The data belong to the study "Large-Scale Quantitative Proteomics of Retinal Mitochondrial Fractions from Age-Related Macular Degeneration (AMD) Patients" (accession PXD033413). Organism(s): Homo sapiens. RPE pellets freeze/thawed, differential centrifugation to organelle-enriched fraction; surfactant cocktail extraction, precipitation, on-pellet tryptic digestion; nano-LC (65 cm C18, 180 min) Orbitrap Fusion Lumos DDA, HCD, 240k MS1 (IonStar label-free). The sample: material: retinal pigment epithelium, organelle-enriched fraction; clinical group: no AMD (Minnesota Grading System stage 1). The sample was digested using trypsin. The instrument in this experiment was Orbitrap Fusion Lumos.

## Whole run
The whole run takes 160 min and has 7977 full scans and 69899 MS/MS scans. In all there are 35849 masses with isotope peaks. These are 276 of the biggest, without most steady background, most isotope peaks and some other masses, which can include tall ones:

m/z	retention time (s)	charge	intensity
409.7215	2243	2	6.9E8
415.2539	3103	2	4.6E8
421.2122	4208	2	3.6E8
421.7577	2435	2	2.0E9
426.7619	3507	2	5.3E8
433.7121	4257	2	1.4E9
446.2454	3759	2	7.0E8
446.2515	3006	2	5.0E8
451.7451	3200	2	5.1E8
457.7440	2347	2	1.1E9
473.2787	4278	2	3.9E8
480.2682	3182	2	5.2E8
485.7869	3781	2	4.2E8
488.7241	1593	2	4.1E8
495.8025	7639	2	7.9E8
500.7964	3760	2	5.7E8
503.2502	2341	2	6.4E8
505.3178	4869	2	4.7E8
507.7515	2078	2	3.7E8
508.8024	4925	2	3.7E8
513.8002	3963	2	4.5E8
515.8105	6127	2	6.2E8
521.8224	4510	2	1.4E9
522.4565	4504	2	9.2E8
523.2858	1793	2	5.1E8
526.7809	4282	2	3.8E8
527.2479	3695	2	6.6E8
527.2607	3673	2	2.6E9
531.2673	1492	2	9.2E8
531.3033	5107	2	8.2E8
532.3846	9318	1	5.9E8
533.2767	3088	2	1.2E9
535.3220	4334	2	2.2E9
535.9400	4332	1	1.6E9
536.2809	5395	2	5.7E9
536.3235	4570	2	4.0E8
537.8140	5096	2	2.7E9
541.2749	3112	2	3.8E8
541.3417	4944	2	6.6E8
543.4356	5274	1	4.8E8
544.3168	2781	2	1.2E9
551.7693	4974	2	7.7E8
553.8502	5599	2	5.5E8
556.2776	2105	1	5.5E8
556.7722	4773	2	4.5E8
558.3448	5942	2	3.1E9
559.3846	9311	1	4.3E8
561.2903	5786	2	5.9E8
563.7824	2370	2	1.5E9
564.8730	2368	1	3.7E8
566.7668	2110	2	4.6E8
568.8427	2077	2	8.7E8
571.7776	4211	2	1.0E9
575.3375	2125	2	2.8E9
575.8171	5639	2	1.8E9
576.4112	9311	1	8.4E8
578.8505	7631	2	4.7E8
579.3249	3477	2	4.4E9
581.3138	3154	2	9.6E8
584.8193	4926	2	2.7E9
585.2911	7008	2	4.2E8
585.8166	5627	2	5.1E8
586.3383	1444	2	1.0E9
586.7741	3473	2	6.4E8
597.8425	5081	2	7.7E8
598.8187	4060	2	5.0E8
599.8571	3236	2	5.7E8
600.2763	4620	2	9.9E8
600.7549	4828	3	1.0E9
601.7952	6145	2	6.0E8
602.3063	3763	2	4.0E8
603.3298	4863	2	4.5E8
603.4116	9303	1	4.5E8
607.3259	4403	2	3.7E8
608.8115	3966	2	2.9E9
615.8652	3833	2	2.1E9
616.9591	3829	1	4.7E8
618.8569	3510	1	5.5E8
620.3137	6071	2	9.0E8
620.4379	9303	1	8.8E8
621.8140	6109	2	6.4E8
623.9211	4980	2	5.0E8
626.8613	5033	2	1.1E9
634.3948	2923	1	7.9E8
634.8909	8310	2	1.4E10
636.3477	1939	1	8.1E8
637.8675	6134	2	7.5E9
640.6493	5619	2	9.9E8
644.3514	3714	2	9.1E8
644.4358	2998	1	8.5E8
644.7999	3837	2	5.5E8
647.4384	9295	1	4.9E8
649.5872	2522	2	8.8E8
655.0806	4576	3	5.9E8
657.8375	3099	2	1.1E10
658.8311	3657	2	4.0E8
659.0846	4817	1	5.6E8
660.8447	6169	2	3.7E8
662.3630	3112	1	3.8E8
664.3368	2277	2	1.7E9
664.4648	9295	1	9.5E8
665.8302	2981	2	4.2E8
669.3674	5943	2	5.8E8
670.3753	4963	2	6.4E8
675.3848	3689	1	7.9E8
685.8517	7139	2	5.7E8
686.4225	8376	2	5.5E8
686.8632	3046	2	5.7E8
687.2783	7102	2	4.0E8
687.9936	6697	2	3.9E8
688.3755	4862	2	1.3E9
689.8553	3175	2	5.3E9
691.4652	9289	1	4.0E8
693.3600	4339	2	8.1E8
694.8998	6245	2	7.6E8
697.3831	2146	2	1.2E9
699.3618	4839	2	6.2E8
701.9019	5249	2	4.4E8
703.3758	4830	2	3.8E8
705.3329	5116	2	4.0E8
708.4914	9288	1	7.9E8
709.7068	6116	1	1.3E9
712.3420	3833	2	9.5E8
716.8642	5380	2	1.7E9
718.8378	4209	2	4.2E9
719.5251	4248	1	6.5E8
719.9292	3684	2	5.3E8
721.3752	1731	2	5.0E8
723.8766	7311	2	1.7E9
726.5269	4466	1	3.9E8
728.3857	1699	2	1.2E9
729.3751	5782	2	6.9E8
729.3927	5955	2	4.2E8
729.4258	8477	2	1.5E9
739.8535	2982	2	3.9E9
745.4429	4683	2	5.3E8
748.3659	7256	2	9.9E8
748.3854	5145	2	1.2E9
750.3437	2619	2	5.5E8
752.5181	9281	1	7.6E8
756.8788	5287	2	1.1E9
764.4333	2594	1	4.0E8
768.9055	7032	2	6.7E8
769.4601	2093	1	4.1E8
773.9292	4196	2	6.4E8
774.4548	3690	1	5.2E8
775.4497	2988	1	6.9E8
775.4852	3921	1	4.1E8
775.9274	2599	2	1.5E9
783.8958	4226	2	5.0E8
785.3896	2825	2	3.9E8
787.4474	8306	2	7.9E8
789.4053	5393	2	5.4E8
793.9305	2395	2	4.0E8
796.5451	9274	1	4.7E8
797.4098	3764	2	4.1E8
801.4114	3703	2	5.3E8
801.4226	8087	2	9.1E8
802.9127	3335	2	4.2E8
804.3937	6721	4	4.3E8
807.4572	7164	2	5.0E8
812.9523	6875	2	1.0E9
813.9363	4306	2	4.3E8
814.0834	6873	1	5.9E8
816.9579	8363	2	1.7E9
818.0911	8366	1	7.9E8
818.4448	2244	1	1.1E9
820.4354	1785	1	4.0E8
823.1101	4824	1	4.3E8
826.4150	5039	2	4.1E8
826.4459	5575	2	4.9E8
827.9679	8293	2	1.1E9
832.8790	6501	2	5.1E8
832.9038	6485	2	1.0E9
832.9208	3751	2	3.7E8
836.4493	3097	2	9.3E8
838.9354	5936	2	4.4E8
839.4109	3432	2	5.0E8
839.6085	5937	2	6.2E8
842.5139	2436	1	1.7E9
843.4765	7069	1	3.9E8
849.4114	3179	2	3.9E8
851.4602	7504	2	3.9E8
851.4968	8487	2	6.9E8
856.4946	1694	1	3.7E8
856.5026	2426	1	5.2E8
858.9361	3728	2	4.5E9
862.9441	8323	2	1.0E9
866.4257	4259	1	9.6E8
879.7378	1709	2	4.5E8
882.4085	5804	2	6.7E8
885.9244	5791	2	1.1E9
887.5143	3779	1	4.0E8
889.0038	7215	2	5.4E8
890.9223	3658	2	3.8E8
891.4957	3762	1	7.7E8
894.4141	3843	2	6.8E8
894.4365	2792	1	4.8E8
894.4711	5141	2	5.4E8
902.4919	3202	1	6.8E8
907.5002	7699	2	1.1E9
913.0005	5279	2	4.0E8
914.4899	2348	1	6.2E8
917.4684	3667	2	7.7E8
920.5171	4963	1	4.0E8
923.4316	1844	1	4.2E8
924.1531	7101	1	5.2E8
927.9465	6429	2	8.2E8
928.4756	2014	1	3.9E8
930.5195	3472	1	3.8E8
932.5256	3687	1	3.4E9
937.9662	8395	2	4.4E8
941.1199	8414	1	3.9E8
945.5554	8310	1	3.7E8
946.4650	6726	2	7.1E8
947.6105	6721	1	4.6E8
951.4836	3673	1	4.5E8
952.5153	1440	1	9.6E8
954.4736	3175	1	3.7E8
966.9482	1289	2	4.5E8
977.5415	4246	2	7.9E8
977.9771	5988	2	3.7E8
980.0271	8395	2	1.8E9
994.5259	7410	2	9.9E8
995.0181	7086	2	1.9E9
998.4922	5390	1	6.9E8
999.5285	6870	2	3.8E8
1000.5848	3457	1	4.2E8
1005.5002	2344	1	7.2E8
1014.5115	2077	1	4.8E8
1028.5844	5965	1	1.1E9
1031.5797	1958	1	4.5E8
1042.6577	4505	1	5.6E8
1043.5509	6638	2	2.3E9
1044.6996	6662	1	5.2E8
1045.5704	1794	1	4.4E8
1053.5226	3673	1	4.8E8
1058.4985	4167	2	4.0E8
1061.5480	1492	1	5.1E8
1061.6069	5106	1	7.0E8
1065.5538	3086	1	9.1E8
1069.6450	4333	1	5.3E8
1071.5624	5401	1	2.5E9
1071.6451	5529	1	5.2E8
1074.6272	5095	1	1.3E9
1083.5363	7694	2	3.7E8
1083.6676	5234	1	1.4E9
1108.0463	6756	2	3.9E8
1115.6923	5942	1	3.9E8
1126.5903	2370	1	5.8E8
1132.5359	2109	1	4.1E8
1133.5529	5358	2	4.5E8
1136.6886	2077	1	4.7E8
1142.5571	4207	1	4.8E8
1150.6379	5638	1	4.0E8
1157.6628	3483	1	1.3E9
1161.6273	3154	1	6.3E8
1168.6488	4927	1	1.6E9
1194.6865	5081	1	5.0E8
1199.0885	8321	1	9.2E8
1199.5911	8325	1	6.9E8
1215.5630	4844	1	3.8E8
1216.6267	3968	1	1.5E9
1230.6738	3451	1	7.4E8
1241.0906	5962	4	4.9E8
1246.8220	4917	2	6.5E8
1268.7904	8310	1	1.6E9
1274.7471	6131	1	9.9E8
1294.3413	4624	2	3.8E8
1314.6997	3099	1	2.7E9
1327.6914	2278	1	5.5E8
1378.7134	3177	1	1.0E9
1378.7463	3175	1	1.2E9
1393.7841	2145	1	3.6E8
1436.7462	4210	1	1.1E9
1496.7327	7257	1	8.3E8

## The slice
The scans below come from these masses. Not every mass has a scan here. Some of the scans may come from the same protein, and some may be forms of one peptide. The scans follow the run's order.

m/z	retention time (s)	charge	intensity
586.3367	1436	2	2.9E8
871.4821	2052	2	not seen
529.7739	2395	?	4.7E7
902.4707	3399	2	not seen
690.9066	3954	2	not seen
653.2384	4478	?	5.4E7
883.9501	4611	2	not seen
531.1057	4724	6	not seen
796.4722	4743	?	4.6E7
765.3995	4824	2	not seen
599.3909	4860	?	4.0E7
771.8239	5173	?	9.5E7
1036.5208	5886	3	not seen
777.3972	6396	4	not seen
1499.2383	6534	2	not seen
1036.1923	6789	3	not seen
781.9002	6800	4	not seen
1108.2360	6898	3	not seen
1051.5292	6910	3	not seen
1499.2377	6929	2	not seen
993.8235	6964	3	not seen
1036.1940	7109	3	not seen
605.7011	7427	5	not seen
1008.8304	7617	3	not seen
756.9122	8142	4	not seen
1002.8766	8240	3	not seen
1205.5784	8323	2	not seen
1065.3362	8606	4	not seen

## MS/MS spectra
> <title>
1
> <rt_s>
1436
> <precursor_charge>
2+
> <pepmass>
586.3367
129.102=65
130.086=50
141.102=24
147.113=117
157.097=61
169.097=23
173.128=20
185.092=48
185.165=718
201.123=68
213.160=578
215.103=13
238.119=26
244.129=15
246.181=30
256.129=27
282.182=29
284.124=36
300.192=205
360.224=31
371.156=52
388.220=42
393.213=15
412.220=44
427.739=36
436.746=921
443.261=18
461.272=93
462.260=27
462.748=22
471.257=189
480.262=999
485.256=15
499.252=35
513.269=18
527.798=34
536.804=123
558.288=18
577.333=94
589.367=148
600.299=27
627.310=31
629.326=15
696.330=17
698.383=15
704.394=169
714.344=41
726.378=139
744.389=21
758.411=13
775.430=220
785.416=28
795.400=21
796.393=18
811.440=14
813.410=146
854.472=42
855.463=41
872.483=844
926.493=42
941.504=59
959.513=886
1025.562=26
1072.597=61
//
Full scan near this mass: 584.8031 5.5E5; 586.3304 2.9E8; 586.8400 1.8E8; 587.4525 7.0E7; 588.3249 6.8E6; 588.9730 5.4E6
Sequences that fit:
- VLSPADKTNVK (almost certain)
Fragment matches: 129.10 [y1-H2O]; 130.09 [y1-NH3]; 141.10 [internal PA-CO]; 147.11 [y1]; 157.10 [internal SP-CO]; 169.10 [internal PA]; 173.13 [internal LS-CO]; 185.09 [internal SP]; 185.17 [a2]; 201.12 [internal LS]; 213.16 [b2]; 238.12 [internal SPA-H2O]; 244.13 [internal DK]; 246.18 [y2]; 256.13 [internal SPA]; 282.18 [b3-H2O]; 284.12 [internal PAD]; 300.19 [b3]; 360.22 [y3]; 371.16 [internal SPAD]; 388.22 [y7++]; 412.22 [internal PADK]; 427.74 [y8-H2O++]; 436.75 [y8++]; 443.26 [y4-H2O]; 461.27 [y4]; 471.26 [y9-H2O++]; 480.26 [y9++]; 513.27 [internal PADKT]; 527.80 [y10-H2O++]; 536.80 [y10++]; 577.33 [p-H2O++]; 589.37 [y5]; 627.31 [internal PADKTN]; 704.39 [y6]; 758.41 [y7-NH3]; 775.43 [y7]; 854.47 [y8-H2O]; 855.46 [y8-NH3]; 872.48 [y8]; 926.49 [b9]; 941.50 [y9-H2O]; 959.51 [y9]; 1025.56 [b10]; 1072.60 [y10]

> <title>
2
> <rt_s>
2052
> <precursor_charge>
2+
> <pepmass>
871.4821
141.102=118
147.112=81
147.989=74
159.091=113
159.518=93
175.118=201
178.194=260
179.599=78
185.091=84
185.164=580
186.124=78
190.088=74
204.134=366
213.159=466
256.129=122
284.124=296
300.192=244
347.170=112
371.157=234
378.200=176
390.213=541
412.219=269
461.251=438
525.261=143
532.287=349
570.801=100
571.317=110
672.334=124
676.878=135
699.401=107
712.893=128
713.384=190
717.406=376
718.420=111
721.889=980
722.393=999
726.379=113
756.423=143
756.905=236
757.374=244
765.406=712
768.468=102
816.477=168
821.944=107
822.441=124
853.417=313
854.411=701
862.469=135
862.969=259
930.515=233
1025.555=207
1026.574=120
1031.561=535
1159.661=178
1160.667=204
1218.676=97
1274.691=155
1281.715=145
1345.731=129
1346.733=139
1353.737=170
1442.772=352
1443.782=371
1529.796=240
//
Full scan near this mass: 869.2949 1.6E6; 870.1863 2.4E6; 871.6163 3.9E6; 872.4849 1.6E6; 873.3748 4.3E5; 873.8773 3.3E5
Compared with scan 1, this peptide measures about 570.29 Da heavier. The peaks in common include scan 1's b2, b3, b10 and y1. Moved by the same mass: that scan's y2 to 816.48 (y7 here), y3 to 930.52 (y8 here), y4 to 1031.56 (y9 here), y5 to 1159.66 (y10 here), y6 to 1274.69 (y11 here).
Sequences that fit:
- VLSPADKTNVK[Carbamidomethyl]AAWGK (highly likely)
Fragment matches: 147.11 [y1]; 159.09 [imm(W)]; 185.09 [internal SP]; 185.16 [a2]; 186.12 [y2-H2O]; 204.13 [y2]; 213.16 [b2]; 256.13 [internal SPA]; 284.12 [internal PAD]; 300.19 [b3]; 371.16 [internal SPAD]; 390.21 [y3]; 412.22 [internal PADK]; 461.25 [y4]; 532.29 [y5]; 676.88 [b13++]; 712.89 [y13-H2O++]; 713.38 [y13-NH3++]; 717.41 [y6]; 721.89 [y13++]; 722.39 [y13++ iso1]; 765.41 [y14++]; 816.48 [y7]; 821.94 [y15++]; 822.44 [y15++ iso1]; 862.47 [p-H2O++]; 862.97 [p-NH3++]; 930.52 [y8]; 1025.56 [b10]; 1031.56 [y9]; 1159.66 [y10]; 1160.67 [y10 iso1]; 1274.69 [y11]; 1281.72 [b12]; 1345.73 [y12]; 1346.73 [y12 iso1]; 1442.77 [y13]; 1443.78 [y13 iso1]; 1529.80 [y14]

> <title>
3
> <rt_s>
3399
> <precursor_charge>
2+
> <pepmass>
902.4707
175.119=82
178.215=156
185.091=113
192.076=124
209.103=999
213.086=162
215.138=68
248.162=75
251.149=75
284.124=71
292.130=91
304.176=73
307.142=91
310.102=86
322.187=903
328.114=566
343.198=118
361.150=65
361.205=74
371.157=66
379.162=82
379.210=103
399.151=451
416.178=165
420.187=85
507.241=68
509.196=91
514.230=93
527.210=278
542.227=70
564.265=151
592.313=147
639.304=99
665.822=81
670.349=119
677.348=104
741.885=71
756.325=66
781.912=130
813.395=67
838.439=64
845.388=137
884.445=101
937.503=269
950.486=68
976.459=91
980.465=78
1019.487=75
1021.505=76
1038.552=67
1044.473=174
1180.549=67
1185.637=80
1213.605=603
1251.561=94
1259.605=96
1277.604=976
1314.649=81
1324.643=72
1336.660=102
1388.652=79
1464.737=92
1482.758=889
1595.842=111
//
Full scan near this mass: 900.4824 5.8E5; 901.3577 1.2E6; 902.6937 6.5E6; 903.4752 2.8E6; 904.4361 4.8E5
Sequences that fit:
- AHLPAEFTPAVHASLDK (highly likely)
Fragment matches: 209.10 [b2]; 304.18 [b3-H2O]; 322.19 [b3]; 379.21 [internal AVHA]; 670.35 [y6]; 741.89 [y14++]; 937.50 [y9]; 1038.55 [y10]; 1185.64 [y11]; 1314.65 [y12]; 1464.74 [y14-H2O]; 1482.76 [y14]; 1595.84 [y15]

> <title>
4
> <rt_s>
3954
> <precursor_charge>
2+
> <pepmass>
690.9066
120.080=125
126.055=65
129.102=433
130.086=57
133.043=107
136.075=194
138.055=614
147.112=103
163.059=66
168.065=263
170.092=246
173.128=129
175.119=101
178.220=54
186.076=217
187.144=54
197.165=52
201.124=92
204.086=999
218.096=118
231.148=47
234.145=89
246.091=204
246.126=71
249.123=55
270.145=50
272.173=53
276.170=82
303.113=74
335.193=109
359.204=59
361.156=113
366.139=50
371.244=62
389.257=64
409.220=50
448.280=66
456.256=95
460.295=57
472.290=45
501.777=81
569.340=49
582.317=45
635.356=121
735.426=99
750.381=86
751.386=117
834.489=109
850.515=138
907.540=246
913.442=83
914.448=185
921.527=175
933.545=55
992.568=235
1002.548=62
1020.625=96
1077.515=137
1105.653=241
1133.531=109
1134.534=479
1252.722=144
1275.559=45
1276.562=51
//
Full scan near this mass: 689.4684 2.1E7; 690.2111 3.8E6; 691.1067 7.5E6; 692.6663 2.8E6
Sequences that fit:
- KFLASVSTVLTSK (almost certain)
Fragment matches: 120.08 [imm(F)]; 129.10 [y1-H2O]; 130.09 [y1-NH3]; 147.11 [y1]; 234.15 [y2]; 276.17 [b2]; 335.19 [y3]; 371.24 [b3-H2O]; 389.26 [b3]; 409.22 [b8-NH3++]; 448.28 [y4]; 460.30 [b4]; 735.43 [y7]; 834.49 [y8]; 921.53 [y9]; 933.55 [b9]; 992.57 [y10]; 1105.65 [y11]; 1252.72 [y12]

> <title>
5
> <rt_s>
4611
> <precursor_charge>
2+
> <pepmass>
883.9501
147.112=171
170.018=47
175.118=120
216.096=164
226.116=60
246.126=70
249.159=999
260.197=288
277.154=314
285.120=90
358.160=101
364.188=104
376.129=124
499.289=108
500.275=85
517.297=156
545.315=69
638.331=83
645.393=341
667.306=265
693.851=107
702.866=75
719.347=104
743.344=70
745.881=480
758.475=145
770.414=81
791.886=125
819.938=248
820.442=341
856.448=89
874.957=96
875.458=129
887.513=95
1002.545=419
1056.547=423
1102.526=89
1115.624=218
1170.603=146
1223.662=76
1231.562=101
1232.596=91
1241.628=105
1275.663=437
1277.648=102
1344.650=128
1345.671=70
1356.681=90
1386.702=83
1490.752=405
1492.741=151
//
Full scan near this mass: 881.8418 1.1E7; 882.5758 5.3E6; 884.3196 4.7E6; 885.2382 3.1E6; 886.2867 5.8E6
Sequences that fit:
- YISQC[Carbamidomethyl]IDEIKQELK (almost certain)
Fragment matches: 147.11 [y1]; 216.10 [internal SQ]; 249.16 [a2]; 260.20 [y2]; 277.15 [b2]; 358.16 [internal IDE]; 364.19 [b3]; 376.13 [internal SQC[Carbamidomethyl]]; 499.29 [y4-H2O]; 500.28 [y4-NH3]; 517.30 [y4]; 638.33 [y10++]; 645.39 [y5]; 693.85 [y11-NH3++]; 745.88 [y12++]; 758.48 [y6]; 874.96 [p-H2O++]; 875.46 [p-H2O++ iso1]; 887.51 [y7]; 1002.55 [y8]; 1115.62 [y9]; 1232.60 [b10-H2O]; 1275.66 [y10]; 1386.70 [y11-NH3]; 1490.75 [y12]

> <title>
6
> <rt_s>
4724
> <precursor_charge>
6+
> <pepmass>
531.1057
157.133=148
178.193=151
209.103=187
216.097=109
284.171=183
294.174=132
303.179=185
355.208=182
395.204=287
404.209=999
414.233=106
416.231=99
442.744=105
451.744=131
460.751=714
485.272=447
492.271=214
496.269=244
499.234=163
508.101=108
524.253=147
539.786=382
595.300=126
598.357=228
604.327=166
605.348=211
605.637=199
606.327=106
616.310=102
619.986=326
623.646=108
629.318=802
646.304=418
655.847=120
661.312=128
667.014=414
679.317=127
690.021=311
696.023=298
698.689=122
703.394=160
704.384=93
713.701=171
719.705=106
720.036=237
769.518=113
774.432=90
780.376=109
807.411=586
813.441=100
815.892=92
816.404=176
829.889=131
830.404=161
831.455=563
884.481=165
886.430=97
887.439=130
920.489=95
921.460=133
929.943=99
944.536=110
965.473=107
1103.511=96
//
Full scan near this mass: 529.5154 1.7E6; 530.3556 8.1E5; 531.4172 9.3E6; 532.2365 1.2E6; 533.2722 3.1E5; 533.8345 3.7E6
Sequences that fit:
- KVADALTNAVAH[Carbamidomethyl]VDDMPNALSALSDLHAHK (less likely)
Fragment matches: 209.10 [internal HA]; 216.10 [internal TN]; 284.17 [y2]; 303.18 [y5++]; 355.21 [y3]; 395.20 [y7-H2O++]; 404.21 [y7++]; 414.23 [b4]; 442.74 [b9++]; 451.74 [y8-H2O++]; 460.75 [y8++]; 485.27 [b5]; 492.27 [y4]; 496.27 [y9++]; 539.79 [y10++]; 598.36 [b6]; 605.35 [y5]; 807.41 [y7]; 813.44 [b8]; 884.48 [b9]; 920.49 [y8]

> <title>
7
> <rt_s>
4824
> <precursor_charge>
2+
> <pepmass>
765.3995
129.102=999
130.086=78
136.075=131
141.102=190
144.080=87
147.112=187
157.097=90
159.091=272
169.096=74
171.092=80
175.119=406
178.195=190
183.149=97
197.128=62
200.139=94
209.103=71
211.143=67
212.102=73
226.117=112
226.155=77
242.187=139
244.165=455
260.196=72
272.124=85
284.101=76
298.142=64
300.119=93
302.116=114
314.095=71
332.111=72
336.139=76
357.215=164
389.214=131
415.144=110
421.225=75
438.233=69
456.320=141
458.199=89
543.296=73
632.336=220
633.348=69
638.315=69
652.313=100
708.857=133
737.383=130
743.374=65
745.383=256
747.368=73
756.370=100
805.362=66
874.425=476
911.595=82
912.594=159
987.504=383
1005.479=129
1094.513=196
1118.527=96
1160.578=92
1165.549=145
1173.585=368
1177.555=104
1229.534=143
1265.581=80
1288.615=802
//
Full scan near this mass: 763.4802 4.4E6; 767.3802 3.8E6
Sequences that fit:
- LKDWIENLEVDR (almost certain)
Fragment matches: 159.09 [imm(W)]; 175.12 [y1]; 242.19 [b2]; 357.22 [b3]; 389.21 [y3]; 543.30 [b4]; 708.86 [y11++]; 745.38 [y6]; 874.43 [y7]; 987.50 [y8]; 1173.59 [y9]; 1288.62 [y10]

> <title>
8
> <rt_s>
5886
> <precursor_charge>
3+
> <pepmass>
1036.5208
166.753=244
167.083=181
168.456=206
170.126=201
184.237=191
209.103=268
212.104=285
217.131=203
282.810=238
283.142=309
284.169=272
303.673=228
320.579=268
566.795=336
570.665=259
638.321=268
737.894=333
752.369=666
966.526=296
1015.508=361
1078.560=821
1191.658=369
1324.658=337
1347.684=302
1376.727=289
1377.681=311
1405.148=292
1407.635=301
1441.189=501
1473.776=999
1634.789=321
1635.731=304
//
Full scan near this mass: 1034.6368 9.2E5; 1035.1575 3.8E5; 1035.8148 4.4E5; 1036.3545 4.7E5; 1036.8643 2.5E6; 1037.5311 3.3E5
Sequences that fit:
- KVADALTN[Ammonia-loss]AVAHVDDMPNALSALSDLHAHK (less likely)
Fragment matches: 209.10 [internal AH]; 212.10 [internal PN]; 283.14 [internal PNA]; 284.17 [y2]; 752.37 [b15++]; 966.53 [b10]; 1015.51 [b20++]; 1078.56 [y10]; 1191.66 [y11]; 1347.68 [y26++]; 1376.73 [y13]; 1473.78 [y14]; 1634.79 [b16]

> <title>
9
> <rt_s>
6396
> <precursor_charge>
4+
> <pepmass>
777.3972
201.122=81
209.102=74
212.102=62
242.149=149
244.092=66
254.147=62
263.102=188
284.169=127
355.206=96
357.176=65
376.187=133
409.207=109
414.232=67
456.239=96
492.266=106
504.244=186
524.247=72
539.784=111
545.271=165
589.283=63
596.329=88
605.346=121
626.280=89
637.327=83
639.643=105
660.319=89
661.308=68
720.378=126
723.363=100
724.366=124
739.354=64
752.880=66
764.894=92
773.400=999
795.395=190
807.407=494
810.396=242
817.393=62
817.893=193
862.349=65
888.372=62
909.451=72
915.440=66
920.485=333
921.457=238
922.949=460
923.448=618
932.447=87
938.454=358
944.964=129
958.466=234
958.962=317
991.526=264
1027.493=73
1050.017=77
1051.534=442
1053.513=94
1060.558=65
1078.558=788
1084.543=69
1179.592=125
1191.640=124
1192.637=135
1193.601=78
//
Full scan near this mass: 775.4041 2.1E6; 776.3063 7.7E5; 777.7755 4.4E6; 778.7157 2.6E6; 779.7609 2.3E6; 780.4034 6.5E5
Sequences that fit:
- KVADALTNAVAHVD[Dehydrated]DMPNALSALSDLHAHK (less likely)
- KVADALTNAVAHVDD[Dehydrated]MPNALSALSDLHAHK (less likely)
- KVADALT[Dehydrated]NAVAHVDDMPNALSALSDLHAHK (less likely)
Same sequence; the site is what is uncertain.
Fragment matches, taking the likeliest candidate: 242.15 [internal AVA]; 284.17 [y2]; 355.21 [y3]; 357.18 [internal VADA]; 414.23 [b4]; 492.27 [y4]; 539.78 [y10++]; 545.27 [b16+++]; 596.33 [b12++]; 605.35 [y5]; 720.38 [y6]; 807.41 [y7]; 817.39 [b16++]; 920.49 [y8]; 922.95 [b18++]; 923.45 [b18++ iso1]; 958.47 [b19++]; 958.96 [b19++ iso1]; 991.53 [y9]; 1050.02 [b21-NH3++]; 1053.51 [y20-H2O++]; 1060.56 [y10-H2O]; 1078.56 [y10]; 1191.64 [b12]; 1192.64 [b12 iso1]

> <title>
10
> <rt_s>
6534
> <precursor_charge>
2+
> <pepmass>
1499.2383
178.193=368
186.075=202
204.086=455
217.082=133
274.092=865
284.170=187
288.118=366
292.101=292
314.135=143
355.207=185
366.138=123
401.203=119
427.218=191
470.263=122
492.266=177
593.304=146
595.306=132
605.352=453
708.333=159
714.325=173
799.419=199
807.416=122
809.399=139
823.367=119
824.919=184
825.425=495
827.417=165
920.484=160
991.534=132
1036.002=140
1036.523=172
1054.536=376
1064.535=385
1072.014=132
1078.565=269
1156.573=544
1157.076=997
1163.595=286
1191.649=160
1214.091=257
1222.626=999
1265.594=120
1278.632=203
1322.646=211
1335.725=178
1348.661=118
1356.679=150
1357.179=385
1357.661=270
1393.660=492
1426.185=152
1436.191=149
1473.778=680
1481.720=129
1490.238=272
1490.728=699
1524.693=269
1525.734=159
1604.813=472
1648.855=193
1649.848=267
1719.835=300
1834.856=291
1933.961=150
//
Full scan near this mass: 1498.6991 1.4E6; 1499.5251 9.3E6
Sequences that fit:
- VADALTN[Deamidated]AVAHVDDMPNALSALSDLHAHK (highly likely)
Fragment matches: 217.08 [internal TN[Deamidated]]; 284.17 [y2]; 288.12 [internal TN[Deamidated]A]; 355.21 [y3]; 401.20 [internal DALT]; 470.26 [b5]; 492.27 [y4]; 605.35 [y5]; 807.42 [y7]; 920.48 [y8]; 991.53 [y9]; 1036.00 [y19++]; 1064.54 [b11]; 1078.57 [y10]; 1156.57 [y22++]; 1157.08 [y22++ iso1]; 1163.60 [b12]; 1191.65 [y11]; 1214.09 [y23++]; 1278.63 [b13]; 1348.66 [b27-H2O++]; 1356.68 [y26++]; 1357.18 [y26++ iso1]; 1357.66 [b27++]; 1393.66 [b14]; 1426.19 [b28++]; 1473.78 [y14]; 1490.24 [p-H2O++]; 1490.73 [p-NH3++]; 1524.69 [b15]; 1604.81 [y15]; 1719.84 [y16]; 1834.86 [y17]; 1933.96 [y18]

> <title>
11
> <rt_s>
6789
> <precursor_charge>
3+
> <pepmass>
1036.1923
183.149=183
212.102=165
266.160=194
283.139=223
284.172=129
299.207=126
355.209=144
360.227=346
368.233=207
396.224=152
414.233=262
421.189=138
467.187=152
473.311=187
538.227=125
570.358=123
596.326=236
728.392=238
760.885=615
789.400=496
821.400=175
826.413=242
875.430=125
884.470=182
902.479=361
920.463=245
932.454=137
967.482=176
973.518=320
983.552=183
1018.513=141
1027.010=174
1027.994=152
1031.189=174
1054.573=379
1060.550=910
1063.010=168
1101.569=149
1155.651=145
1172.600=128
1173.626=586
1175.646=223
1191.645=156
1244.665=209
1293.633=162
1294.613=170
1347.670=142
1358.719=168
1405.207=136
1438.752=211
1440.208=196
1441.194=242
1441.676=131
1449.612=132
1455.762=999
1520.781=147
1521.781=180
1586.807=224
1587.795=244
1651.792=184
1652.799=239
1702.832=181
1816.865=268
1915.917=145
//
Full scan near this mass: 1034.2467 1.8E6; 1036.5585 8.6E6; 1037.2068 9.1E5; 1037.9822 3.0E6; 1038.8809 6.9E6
Sequences that fit:
- KVADALTNAVAHVDDMPNALSALSD[Dehydrated]LHAHK (more likely than not)
- KVADALTNAVAHVDDMPNALSALS[Dehydrated]DLHAHK (less likely)
Same sequence; the site is what is uncertain.
Fragment matches, taking the likeliest candidate: 212.10 [internal PN]; 266.16 [y2-H2O]; 283.14 [internal PNA]; 284.17 [y2]; 299.21 [b3]; 355.21 [y3]; 396.22 [b4-H2O]; 414.23 [b4]; 467.19 [internal HVDD]; 596.33 [b12++]; 728.39 [y14++]; 760.89 [b15++]; 789.40 [y7]; 826.41 [b16++]; 884.47 [b9]; 902.48 [y8]; 967.48 [b19++]; 973.52 [y9]; 983.55 [b10]; 1027.01 [y19++]; 1054.57 [b11]; 1060.55 [y10]; 1173.63 [y11]; 1191.65 [b12]; 1244.67 [y12]; 1358.72 [y13]; 1438.75 [y14-NH3]; 1440.21 [y28++]; 1455.76 [y14]; 1520.78 [b15]; 1521.78 [b15 iso1]; 1586.81 [y15]; 1651.79 [b16]; 1652.80 [b16 iso1]; 1816.87 [y17]; 1915.92 [y18]

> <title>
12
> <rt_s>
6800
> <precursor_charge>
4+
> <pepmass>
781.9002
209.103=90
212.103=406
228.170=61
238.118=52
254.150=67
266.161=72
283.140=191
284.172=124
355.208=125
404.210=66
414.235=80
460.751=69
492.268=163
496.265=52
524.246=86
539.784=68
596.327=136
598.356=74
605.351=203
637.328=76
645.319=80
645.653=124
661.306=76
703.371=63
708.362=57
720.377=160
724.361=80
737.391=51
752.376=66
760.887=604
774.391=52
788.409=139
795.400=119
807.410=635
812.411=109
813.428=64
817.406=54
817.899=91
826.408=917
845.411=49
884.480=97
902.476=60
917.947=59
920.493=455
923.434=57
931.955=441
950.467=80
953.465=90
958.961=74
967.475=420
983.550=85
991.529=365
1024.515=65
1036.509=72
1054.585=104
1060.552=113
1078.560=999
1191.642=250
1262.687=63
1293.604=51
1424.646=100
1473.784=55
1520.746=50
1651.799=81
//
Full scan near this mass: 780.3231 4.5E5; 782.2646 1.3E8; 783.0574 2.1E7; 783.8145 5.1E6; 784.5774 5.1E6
Compared with scan 10, this peptide measures about 127.11 Da heavier. Recurring here: that scan's y3, y4, y5, y7, y8, y9, y10 and y14. Shifted by that mass: scan 10's b11 to 1191.64 (b12 here), b15 to 1651.80 (b16 here).
Sequences that fit:
- KVADALTNAVAHVDDMPNALSALSDLHAHK (almost certain)
Fragment matches: 209.10 [internal AH]; 212.10 [internal PN]; 228.17 [b2]; 266.16 [y2-H2O]; 283.14 [internal PNA]; 284.17 [y2]; 355.21 [y3]; 404.21 [y7++]; 414.24 [b4]; 460.75 [y8++]; 492.27 [y4]; 496.27 [y9++]; 539.78 [y10++]; 596.33 [b12++]; 598.36 [b6]; 605.35 [y5]; 645.32 [b19+++]; 645.65 [b19+++ iso1]; 703.37 [b14++]; 720.38 [y6]; 737.39 [y14++]; 752.38 [b15-NH3++]; 760.89 [b15++]; 807.41 [y7]; 817.41 [b16-H2O++]; 817.90 [b16-NH3++]; 826.41 [b16++]; 884.48 [b9]; 902.48 [y8-H2O]; 917.95 [y17++]; 920.49 [y8]; 923.43 [b18-NH3++]; 931.96 [b18++]; 958.96 [b19-NH3++]; 967.48 [b19++]; 983.55 [b10]; 991.53 [y9]; 1054.59 [b11]; 1060.55 [y10-H2O]; 1078.56 [y10]; 1191.64 [b12]; 1262.69 [y12]; 1473.78 [y14]; 1651.80 [b16]

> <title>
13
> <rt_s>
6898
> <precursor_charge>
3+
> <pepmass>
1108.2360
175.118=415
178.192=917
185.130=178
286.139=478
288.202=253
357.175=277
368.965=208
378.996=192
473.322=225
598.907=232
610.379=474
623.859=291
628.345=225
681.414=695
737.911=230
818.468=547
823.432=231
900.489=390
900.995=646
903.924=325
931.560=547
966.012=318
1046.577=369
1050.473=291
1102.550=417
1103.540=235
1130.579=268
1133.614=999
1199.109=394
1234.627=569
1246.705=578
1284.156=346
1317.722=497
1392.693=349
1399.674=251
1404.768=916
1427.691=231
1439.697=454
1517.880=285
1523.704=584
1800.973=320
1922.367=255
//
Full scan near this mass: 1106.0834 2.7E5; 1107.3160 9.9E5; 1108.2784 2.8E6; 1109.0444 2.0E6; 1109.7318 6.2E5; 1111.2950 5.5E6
Sequences that fit:
- VADALTNAVAHVDDMPNALSALSDLHAHK[Carbamidomethyl]LR (about even)
- VADALTNAVAHVDDMPNALSALSDLHAH[Carbamidomethyl]KLR (less likely)
Same sequence; the site is what is uncertain.
Fragment matches, taking the likeliest candidate: 175.12 [y1]; 185.13 [internal AL]; 286.14 [b3]; 288.20 [y2]; 357.18 [b4]; 473.32 [y3]; 610.38 [y4]; 623.86 [y10++]; 681.41 [y5]; 818.47 [y6]; 900.49 [y16++]; 901.00 [y16++ iso1]; 931.56 [y7]; 966.01 [y17++]; 1046.58 [y8]; 1102.55 [p-NH3+++]; 1130.58 [y20++]; 1133.61 [y9]; 1199.11 [y21++]; 1234.63 [y22++]; 1246.71 [y10]; 1284.16 [y23++]; 1317.72 [y11]; 1392.69 [b14]; 1404.77 [y12]; 1517.88 [y13]; 1523.70 [b15]

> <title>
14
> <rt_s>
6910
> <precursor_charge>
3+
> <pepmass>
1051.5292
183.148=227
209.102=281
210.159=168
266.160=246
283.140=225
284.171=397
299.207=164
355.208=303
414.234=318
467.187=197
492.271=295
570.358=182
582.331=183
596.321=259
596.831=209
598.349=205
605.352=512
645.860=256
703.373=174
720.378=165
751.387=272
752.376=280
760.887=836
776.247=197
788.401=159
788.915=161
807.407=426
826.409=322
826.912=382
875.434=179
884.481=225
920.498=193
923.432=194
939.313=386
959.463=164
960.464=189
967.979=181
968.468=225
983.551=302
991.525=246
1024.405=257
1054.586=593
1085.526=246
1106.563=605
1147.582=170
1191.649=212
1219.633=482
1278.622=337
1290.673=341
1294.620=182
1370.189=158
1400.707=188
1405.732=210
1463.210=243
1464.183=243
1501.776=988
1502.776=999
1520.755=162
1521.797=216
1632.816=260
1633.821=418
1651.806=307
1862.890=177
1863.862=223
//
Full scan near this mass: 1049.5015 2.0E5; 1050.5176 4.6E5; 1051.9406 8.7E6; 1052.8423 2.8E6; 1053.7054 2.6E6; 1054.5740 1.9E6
Against scan 12, this peptide measures about 27.99 Da heavier. Recurring here: scan 12's y2, y3, y4, y5, y6, y7, y8 and y9. Shifted by that mass, divided by the ion's charge: scan 12's y10 to 1106.56, y12 to 1290.67, y14 to 1501.78, y14++ to 751.39.
Sequences that fit:
- KVADALTNAVAHVDDMPNALS[Formyl]ALSDLHAHK (highly likely)
Fragment matches: 209.10 [internal AH]; 210.16 [b2-H2O]; 266.16 [y2-H2O]; 283.14 [internal PNA]; 284.17 [y2]; 299.21 [b3]; 355.21 [y3]; 414.23 [b4]; 467.19 [internal HVDD]; 492.27 [y4]; 570.36 [a6]; 596.32 [b12++]; 598.35 [b6]; 605.35 [y5]; 645.86 [b13++]; 703.37 [b14++]; 720.38 [y6]; 751.39 [y14++]; 752.38 [b15-NH3++]; 760.89 [b15++]; 807.41 [y7]; 826.41 [b16++]; 826.91 [b16++ iso1]; 884.48 [b9]; 920.50 [y8]; 923.43 [b18-NH3++]; 983.55 [b10]; 991.53 [y9]; 1054.59 [b11]; 1085.53 [y20++]; 1106.56 [y10]; 1191.65 [b12]; 1219.63 [y11]; 1290.67 [y12]; 1370.19 [y26++]; 1405.73 [b14]; 1463.21 [y28++]; 1501.78 [y14]; 1502.78 [b15-H2O]; 1520.76 [b15]; 1632.82 [y15]; 1633.82 [b16-H2O]; 1651.81 [b16]; 1862.89 [b18]

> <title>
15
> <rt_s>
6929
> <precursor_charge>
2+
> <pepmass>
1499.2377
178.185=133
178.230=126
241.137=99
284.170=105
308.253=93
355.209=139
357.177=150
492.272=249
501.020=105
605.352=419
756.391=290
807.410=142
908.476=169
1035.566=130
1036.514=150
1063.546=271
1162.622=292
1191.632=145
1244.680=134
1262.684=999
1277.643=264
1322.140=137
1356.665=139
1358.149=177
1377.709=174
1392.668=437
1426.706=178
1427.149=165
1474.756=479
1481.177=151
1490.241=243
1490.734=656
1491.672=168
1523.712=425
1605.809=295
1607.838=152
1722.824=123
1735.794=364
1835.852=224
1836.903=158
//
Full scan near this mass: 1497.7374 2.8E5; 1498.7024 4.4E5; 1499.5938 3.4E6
Same precursor as scan 10, but 7 min later. A modification may sit on another residue here, which would move the fragments between the two sites. Recurring here: that scan's y2, y3, y4, y5, y7, y11 and y26++.
Sequences that fit:
- VADALTNAVAHVDDMPN[Deamidated]ALSALSDLHAHK (almost certain)
Fragment matches: 284.17 [y2]; 355.21 [y3]; 357.18 [b4]; 492.27 [y4]; 605.35 [y5]; 756.39 [b8]; 807.41 [y7]; 908.48 [b10-H2O]; 1036.51 [y19++]; 1063.55 [b11]; 1162.62 [b12]; 1191.63 [y11]; 1244.68 [y12-H2O]; 1262.68 [y12]; 1277.64 [b13]; 1322.14 [b26++]; 1356.67 [y26++]; 1377.71 [y13]; 1392.67 [b14]; 1474.76 [y14]; 1490.24 [p-H2O++]; 1490.73 [p-NH3++]; 1523.71 [b15]; 1605.81 [y15]; 1735.79 [b17]; 1835.85 [y17]

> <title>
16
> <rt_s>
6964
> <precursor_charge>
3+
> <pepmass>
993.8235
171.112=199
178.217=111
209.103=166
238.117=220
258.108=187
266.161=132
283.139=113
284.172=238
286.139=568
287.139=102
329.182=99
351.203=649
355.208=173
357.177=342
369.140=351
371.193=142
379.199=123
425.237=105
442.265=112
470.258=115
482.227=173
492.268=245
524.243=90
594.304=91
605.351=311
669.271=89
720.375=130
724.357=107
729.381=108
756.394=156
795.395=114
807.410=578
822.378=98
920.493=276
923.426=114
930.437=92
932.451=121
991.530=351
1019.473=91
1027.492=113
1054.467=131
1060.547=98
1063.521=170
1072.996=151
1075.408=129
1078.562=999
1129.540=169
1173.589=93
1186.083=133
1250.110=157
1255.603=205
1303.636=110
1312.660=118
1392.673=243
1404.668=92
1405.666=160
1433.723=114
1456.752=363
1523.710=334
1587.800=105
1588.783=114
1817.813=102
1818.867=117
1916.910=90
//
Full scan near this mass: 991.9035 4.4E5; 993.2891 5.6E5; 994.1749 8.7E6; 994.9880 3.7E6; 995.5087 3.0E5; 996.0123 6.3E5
Compared with scan 15, the neutral mass is about 18.01 Da lighter. Recurring here: that scan's b8, b14, b15, y2, y3, y4, y5 and y7. Moved by the same mass, divided by the ion's charge: scan 15's y14 to 1456.75, y15 to 1587.80, y19++ to 1027.49.
Sequences that fit:
- VADALTNAVAHVDDMPN[Ammonia-loss]ALSALSDLHAHK (more likely than not)
Fragment matches: 171.11 [b2]; 209.10 [internal AH]; 258.11 [internal ADA]; 266.16 [y2-H2O]; 284.17 [y2]; 286.14 [b3]; 329.18 [a4]; 355.21 [y3]; 357.18 [b4]; 371.19 [internal ADAL]; 379.20 [internal PN[Ammonia-loss]AL]; 442.27 [a5]; 470.26 [b5]; 492.27 [y4]; 605.35 [y5]; 720.38 [y6]; 756.39 [b8]; 807.41 [y7]; 920.49 [y8]; 991.53 [y9]; 1027.49 [y19++]; 1060.55 [y10-H2O]; 1078.56 [y10]; 1255.60 [y24++]; 1303.64 [y25-NH3++]; 1392.67 [b14]; 1456.75 [y14]; 1523.71 [b15]; 1587.80 [y15]; 1916.91 [y18]

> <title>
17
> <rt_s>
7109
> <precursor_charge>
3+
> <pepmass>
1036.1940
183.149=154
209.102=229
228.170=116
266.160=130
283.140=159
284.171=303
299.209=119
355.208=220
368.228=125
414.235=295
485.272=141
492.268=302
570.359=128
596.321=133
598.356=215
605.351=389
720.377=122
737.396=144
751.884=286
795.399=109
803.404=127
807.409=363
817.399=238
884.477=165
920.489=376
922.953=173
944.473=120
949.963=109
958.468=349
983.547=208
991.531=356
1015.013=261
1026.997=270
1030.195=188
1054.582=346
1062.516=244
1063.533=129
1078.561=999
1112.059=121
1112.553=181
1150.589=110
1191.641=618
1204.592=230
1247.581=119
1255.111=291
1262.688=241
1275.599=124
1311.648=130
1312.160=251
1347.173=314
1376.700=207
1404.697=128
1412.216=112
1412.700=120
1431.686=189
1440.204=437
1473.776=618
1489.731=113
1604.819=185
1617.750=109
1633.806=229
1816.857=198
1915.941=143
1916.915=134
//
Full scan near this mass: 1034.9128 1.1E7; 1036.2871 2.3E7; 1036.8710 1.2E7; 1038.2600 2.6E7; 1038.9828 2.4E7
Sequences that fit:
- KVADALTNAVAHVD[Dehydrated]DMPNALSALSDLHAHK (about even)
- KVADALTNAVAHVDD[Dehydrated]MPNALSALSDLHAHK (about even)
Same sequence; the site is what is uncertain.
Fragment matches, taking the likeliest candidate: 209.10 [internal AH]; 228.17 [b2]; 266.16 [y2-H2O]; 283.14 [internal PNA]; 284.17 [y2]; 299.21 [b3]; 355.21 [y3]; 414.24 [b4]; 485.27 [b5]; 492.27 [y4]; 570.36 [a6]; 596.32 [b12++]; 598.36 [b6]; 605.35 [y5]; 720.38 [y6]; 737.40 [y14++]; 751.88 [b15++]; 807.41 [y7]; 817.40 [b16++]; 884.48 [b9]; 920.49 [y8]; 922.95 [b18++]; 949.96 [b19-NH3++]; 958.47 [b19++]; 983.55 [b10]; 991.53 [y9]; 1015.01 [b20++]; 1027.00 [y19++]; 1030.20 [p-H2O+++]; 1054.58 [b11]; 1062.52 [y20++]; 1078.56 [y10]; 1112.06 [y21++]; 1112.55 [y21++ iso1]; 1150.59 [b23++]; 1191.64 [b12]; 1204.59 [y23++]; 1255.11 [y24++]; 1262.69 [y12]; 1311.65 [y25++]; 1312.16 [y25++ iso1]; 1347.17 [y26++]; 1376.70 [b27++]; 1404.70 [y27++]; 1412.22 [b28++]; 1431.69 [y28-NH3++]; 1440.20 [y28++]; 1473.78 [y14]; 1489.73 [y29++]; 1604.82 [y15]; 1633.81 [b16]; 1816.86 [y17]; 1915.94 [b19]

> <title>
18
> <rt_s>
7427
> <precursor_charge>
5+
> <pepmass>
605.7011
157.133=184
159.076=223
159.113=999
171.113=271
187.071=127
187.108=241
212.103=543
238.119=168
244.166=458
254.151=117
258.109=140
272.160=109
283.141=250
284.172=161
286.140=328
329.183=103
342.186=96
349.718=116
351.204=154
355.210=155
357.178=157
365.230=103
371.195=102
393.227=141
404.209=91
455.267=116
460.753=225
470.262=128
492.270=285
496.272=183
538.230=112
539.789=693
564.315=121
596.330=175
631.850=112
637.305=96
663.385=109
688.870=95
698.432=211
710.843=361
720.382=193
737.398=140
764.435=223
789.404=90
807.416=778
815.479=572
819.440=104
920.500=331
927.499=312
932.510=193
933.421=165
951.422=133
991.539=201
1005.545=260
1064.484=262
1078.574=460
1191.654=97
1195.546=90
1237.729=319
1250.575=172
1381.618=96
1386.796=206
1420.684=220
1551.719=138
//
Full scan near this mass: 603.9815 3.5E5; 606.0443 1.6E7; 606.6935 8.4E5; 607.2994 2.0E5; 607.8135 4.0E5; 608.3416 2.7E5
Against scan 14, the neutral mass is about 128.10 Da lighter. The peaks in common include scan 14's y2, y3, y4, y6, y7, y8 and y9. Moved by the same mass: scan 14's b3 to 171.11 (b2 here), b4 to 286.14 (b3 here), b6 to 470.26 (b5 here).
Sequences that fit:
- VADALT[Formyl]NAVAHVDDMPNALSALSDLHAHK (more likely than not)
Fragment matches: 159.08 [internal SA]; 171.11 [b2]; 187.07 [internal AD]; 212.10 [internal PN]; 254.15 [internal ALS-H2O]; 258.11 [internal ADA]; 272.16 [internal ALS]; 283.14 [internal PNA]; 284.17 [y2]; 286.14 [b3]; 329.18 [a4]; 355.21 [y3]; 357.18 [b4]; 371.20 [internal ADAL]; 404.21 [y7++]; 460.75 [y8++]; 470.26 [b5]; 492.27 [y4]; 496.27 [y9++]; 539.79 [y10++]; 596.33 [y11++]; 631.85 [y12++]; 688.87 [y13++]; 710.84 [b14++]; 720.38 [y6]; 737.40 [y14++]; 789.40 [y7-H2O]; 807.42 [y7]; 920.50 [y8]; 991.54 [y9]; 1078.57 [y10]; 1191.65 [y11]; 1420.68 [b14]; 1551.72 [b15]

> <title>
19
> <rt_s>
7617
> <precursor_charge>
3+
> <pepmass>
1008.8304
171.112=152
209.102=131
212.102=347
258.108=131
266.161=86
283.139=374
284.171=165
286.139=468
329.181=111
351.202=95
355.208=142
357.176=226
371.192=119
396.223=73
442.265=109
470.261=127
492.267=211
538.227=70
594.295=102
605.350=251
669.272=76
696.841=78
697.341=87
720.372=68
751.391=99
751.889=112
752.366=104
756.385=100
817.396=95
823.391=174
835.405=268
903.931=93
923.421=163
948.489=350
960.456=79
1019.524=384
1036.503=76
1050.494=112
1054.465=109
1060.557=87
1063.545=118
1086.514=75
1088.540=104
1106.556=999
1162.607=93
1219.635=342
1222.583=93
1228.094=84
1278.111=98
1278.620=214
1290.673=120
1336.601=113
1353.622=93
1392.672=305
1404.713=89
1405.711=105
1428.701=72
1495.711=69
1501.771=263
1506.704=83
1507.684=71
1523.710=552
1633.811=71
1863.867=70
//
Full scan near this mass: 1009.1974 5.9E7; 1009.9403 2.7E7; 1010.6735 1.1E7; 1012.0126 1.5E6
Relative to scan 14, this peptide measures about 128.10 Da lighter. Recurring here: that scan's y4, y5, y6, y10, y11, y12, y14 and y14++. Shifted by that mass: scan 14's b3 to 171.11 (b2 here), b4 to 286.14 (b3 here), b6 to 470.26 (b5 here), b9 to 756.39 (b8 here), b12 to 1063.55 (b11 here).
Sequences that fit:
- VADALTNAVAHVDDMPNALSALS[Formyl]DLHAHK (highly likely)
Fragment matches: 171.11 [b2]; 209.10 [internal AH]; 212.10 [internal PN]; 258.11 [internal ADA]; 266.16 [y2-H2O]; 283.14 [internal PNA]; 284.17 [y2]; 286.14 [b3]; 329.18 [a4]; 355.21 [y3]; 357.18 [b4]; 371.19 [internal ADAL]; 396.22 [internal PNAL]; 442.27 [a5]; 470.26 [b5]; 492.27 [y4]; 605.35 [y5]; 696.84 [b14++]; 697.34 [b14++ iso1]; 720.37 [y6]; 751.39 [y14++]; 751.89 [y14++ iso1]; 756.39 [b8]; 817.40 [y7-H2O]; 835.41 [y7]; 923.42 [y17-NH3++]; 948.49 [y8]; 1019.52 [y9]; 1063.55 [b11]; 1088.54 [y10-H2O]; 1106.56 [y10]; 1162.61 [b12]; 1219.64 [y11]; 1278.11 [y24++]; 1278.62 [y24++ iso1]; 1290.67 [y12]; 1392.67 [b14]; 1404.71 [y13]; 1405.71 [y13 iso1]; 1495.71 [a15]; 1501.77 [y14]; 1523.71 [b15]

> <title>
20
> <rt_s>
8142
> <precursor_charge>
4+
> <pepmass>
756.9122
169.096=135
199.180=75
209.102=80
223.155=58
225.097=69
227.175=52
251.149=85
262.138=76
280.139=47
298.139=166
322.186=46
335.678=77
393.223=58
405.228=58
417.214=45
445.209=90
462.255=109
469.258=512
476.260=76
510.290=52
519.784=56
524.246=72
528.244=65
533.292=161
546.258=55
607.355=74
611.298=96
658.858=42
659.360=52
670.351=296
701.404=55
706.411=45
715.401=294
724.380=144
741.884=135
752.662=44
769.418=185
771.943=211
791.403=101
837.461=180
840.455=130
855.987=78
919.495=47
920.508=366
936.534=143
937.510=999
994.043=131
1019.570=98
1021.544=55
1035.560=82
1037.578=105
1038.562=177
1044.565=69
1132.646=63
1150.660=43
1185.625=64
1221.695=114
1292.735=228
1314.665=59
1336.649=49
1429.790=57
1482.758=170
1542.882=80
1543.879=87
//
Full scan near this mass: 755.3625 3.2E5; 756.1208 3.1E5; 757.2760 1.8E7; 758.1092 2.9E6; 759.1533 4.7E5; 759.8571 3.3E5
Compared with scan 3, this peptide measures about 1220.69 Da heavier. The peaks in common include that scan's y6, y9, y10, y11, y12, y14 and y14++. Shifted by that mass: scan 3's b2 to 1429.79 (b13 here), b3 to 1542.88 (b14 here).
Sequences that fit:
- LLSHC[Carbamidomethyl]LLVTLAAHLPAEFTPAVHASLDK (almost certain)
Fragment matches: 169.10 [internal PA]; 199.18 [a2]; 209.10 [internal AH]; 223.16 [internal HL-CO]; 225.10 [internal SH]; 227.18 [b2]; 251.15 [internal HL]; 262.14 [y2]; 280.14 [internal AAH]; 298.14 [internal PAE]; 322.19 [internal AHL]; 335.68 [y6++]; 393.22 [internal LAAH]; 417.21 [internal FTPA]; 445.21 [internal PAEF]; 462.26 [y4]; 469.26 [y9++]; 476.26 [internal PAVHA]; 510.29 [b9-H2O++]; 519.78 [y10++]; 533.29 [y5]; 546.26 [internal PAEFT]; 611.30 [b5]; 670.35 [y6]; 715.40 [b13++]; 724.38 [b6]; 741.88 [y14++]; 752.66 [p-NH3++++]; 769.42 [y7]; 771.94 [b14++]; 837.46 [b7]; 840.46 [y8]; 855.99 [b16++]; 919.50 [y9-H2O]; 920.51 [b17++]; 936.53 [b8]; 937.51 [y9]; 994.04 [b18++]; 1019.57 [b9-H2O]; 1035.56 [b19-H2O++]; 1037.58 [b9]; 1038.56 [y10]; 1044.57 [b19++]; 1132.65 [b10-H2O]; 1150.66 [b10]; 1185.63 [y11]; 1221.70 [b11]; 1292.74 [b12]; 1314.67 [y12]; 1429.79 [b13]; 1482.76 [y14]; 1542.88 [b14]; 1543.88 [b14 iso1]

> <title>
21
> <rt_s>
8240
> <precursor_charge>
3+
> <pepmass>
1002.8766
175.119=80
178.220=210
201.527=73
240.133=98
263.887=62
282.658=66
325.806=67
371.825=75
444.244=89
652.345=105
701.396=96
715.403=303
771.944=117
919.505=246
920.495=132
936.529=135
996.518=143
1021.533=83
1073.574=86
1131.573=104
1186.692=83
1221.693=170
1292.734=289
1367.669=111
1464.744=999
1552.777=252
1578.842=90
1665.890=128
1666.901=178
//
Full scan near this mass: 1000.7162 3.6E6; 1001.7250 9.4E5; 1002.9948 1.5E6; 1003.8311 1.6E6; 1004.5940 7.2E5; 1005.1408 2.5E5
Sequences that fit:
- LLSHC[Carbamidomethyl]LLVTLAAHLPAEFTPAVHASLD[Dehydrated]K (less likely)
- LLSHC[Carbamidomethyl]LLVTLAAHLPAEFTPAVHAS[Dehydrated]LDK (less likely)
Same sequence; the site is what is uncertain.
Fragment matches, taking the likeliest candidate: 444.24 [y4]; 652.35 [y6]; 715.40 [b13++]; 771.94 [b14++]; 919.51 [y9]; 920.50 [b17++]; 936.53 [b8]; 1221.69 [b11]; 1292.73 [b12]; 1367.67 [y13]; 1464.74 [y14]

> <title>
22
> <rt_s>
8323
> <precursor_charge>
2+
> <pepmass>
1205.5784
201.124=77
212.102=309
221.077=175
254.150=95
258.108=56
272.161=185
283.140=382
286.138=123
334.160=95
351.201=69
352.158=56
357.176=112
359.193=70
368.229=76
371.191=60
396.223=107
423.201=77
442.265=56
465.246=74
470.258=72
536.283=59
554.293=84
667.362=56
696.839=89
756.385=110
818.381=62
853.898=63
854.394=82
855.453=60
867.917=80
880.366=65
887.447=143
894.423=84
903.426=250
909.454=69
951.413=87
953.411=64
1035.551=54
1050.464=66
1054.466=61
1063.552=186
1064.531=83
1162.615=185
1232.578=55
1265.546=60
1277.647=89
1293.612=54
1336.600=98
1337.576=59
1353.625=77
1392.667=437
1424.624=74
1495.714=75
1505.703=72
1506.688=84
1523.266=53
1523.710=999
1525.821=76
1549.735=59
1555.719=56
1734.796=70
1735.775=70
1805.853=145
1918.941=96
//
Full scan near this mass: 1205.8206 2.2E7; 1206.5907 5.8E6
Against scan 15, the neutral mass is about 587.32 Da lighter. The peaks in common include that scan's b4, b8, b11, b12, b13, b14 and b15. Shifted by that mass: that scan's y14 to 887.45 (y9 here).
Sequences that fit:
- VADALTNAVAHVDDMPNALSALSD (almost certain)
Fragment matches: 201.12 [internal LS]; 212.10 [internal PN]; 221.08 [y2]; 254.15 [internal ALS-H2O]; 258.11 [internal ADA]; 272.16 [internal ALS]; 283.14 [internal PNA]; 286.14 [b3]; 334.16 [y3]; 352.16 [internal HVD]; 357.18 [b4]; 359.19 [internal SALS]; 371.19 [internal ADAL]; 396.22 [internal PNAL]; 442.27 [a5]; 470.26 [b5]; 554.29 [internal PNALSA]; 696.84 [b14++]; 756.39 [b8]; 854.39 [y17-H2O++]; 855.45 [b9]; 867.92 [b17++]; 887.45 [y9]; 894.42 [b18-H2O++]; 903.43 [b18++]; 909.45 [b10-NH3]; 1035.55 [a11]; 1063.55 [b11]; 1162.62 [b12]; 1277.65 [b13]; 1392.67 [b14]; 1495.71 [a15]; 1505.70 [b15-H2O]; 1506.69 [b15-NH3]; 1523.71 [b15]; 1555.72 [y15]; 1734.80 [b17]; 1805.85 [b18]; 1918.94 [b19]

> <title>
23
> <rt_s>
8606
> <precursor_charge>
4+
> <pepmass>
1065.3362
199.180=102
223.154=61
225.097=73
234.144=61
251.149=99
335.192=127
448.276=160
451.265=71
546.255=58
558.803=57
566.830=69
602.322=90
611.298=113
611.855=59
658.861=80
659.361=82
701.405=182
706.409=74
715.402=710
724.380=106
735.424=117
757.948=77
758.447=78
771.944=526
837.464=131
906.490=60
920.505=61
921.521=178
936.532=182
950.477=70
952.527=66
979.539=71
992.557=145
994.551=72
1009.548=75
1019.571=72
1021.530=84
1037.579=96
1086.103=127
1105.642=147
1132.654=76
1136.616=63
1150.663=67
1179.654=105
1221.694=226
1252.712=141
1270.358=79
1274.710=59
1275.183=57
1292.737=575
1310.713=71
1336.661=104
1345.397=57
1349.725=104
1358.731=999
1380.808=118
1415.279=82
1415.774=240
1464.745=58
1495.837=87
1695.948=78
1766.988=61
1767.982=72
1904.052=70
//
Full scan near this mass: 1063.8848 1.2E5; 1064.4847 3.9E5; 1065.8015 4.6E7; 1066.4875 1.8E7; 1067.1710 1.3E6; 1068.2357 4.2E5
Relative to scan 20, this peptide measures about 1233.70 Da heavier. The peaks in common include that scan's b8, b9, b10, b11, b12, b13++, b14++ and b17++. Moved by the same mass, divided by the ion's charge: that scan's y2 to 1495.84 (y14 here), y4 to 1695.95 (y16 here), y5 to 1766.99 (y17 here), y6 to 1904.05 (y18 here), y6++ to 952.53 (y18++ here).
Sequences that fit:
- LLSHC[Carbamidomethyl]LLVTLAAHLPAEFTPAVHASLDKFLASVSTVLTSK (almost certain)
Fragment matches: 199.18 [a2]; 223.15 [internal HL-CO]; 225.10 [internal SH]; 234.14 [y2]; 251.15 [internal HL]; 335.19 [y3]; 448.28 [y4]; 451.27 [b4]; 546.26 [internal PAEFT]; 566.83 [b10-H2O++]; 611.30 [b5]; 715.40 [b13++]; 724.38 [b6]; 735.42 [y7]; 771.94 [b14++]; 837.46 [b7]; 920.51 [b17++]; 921.52 [y9]; 936.53 [b8]; 952.53 [y18++]; 992.56 [y10]; 1019.57 [b9-H2O]; 1037.58 [b9]; 1086.10 [y21++]; 1105.64 [y11]; 1132.65 [b10-H2O]; 1150.66 [b10]; 1221.69 [b11]; 1252.71 [y12]; 1292.74 [b12]; 1349.73 [y26-H2O++]; 1358.73 [y26++]; 1380.81 [y13]; 1415.28 [y27++]; 1415.77 [y27++ iso1]; 1495.84 [y14]; 1695.95 [y16]; 1766.99 [y17]; 1767.98 [y34++]; 1904.05 [y18]

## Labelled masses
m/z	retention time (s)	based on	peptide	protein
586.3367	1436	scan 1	VLSPADKTNVK	HBA1 (or a close relative)
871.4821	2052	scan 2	VLSPADKTNVK[Carbamidomethyl]AAWGK	HBA1 (or a close relative)
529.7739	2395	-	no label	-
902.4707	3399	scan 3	AHLPAEFTPAVHASLDK	HBA1 (or a close relative)
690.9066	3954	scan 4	KFLASVSTVLTSK	HBA1 (or a close relative)
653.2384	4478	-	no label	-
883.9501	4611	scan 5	YISQC[Carbamidomethyl]IDEIKQELK	AP3D1
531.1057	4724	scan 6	KVADALTNAVAH[Carbamidomethyl]VDDMPNALSALSDLHAHK (only a guess)	HBA1 (or a close relative), if the peptide is right
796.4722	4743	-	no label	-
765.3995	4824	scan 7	LKDWIENLEVDR	ABCA5
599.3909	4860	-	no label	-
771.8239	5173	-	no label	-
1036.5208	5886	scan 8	KVADALTN[Ammonia-loss]AVAHVDDMPNALSALSDLHAHK (only a guess)	HBA1 (or a close relative), if the peptide is right
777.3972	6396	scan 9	KVADALTNAVAHVD[Dehydrated]DMPNALSALSDLHAHK (only a guess)	HBA1 (or a close relative), if the peptide is right
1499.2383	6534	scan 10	VADALTN[Deamidated]AVAHVDDMPNALSALSDLHAHK	HBA1 (or a close relative)
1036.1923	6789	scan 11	KVADALTNAVAHVDDMPNALSALSD[Dehydrated]LHAHK (site uncertain)	HBA1 (or a close relative)
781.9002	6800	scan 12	KVADALTNAVAHVDDMPNALSALSDLHAHK	HBA1 (or a close relative)
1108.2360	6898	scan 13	VADALTNAVAHVDDMPNALSALSDLHAHK[Carbamidomethyl]LR (site uncertain)	HBA1 (or a close relative)
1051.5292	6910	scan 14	KVADALTNAVAHVDDMPNALS[Formyl]ALSDLHAHK	HBA1 (or a close relative)
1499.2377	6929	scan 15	VADALTNAVAHVDDMPN[Deamidated]ALSALSDLHAHK	HBA1 (or a close relative)
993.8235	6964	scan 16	VADALTNAVAHVDDMPN[Ammonia-loss]ALSALSDLHAHK (uncertain)	HBA1 (or a close relative), if the peptide is right
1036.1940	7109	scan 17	KVADALTNAVAHVD[Dehydrated]DMPNALSALSDLHAHK (site uncertain)	HBA1 (or a close relative)
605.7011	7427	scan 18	VADALT[Formyl]NAVAHVDDMPNALSALSDLHAHK (uncertain)	HBA1 (or a close relative), if the peptide is right
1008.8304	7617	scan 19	VADALTNAVAHVDDMPNALSALS[Formyl]DLHAHK	HBA1 (or a close relative)
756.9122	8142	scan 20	LLSHC[Carbamidomethyl]LLVTLAAHLPAEFTPAVHASLDK	HBA1 (or a close relative)
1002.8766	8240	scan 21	LLSHC[Carbamidomethyl]LLVTLAAHLPAEFTPAVHASLD[Dehydrated]K (only a guess)	HBA1 (or a close relative), if the peptide is right
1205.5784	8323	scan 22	VADALTNAVAHVDDMPNALSALSD	HBA1 (or a close relative)
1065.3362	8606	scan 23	LLSHC[Carbamidomethyl]LLVTLAAHLPAEFTPAVHASLDKFLASVSTVLTSK	HBA1 (or a close relative)

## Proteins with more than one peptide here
- Scans 1, 2, 3, 4, 10, 11, 12, 13, 14, 15, 17, 19, 20, 22 and 23: 10 peptides of Hemoglobin subunit alpha (HBA1, P69905). These scans cover residues 2-17, 62-93 and 101-140 of its 142 residues. Scans 6, 8, 9, 16, 18 and 21 may belong here too.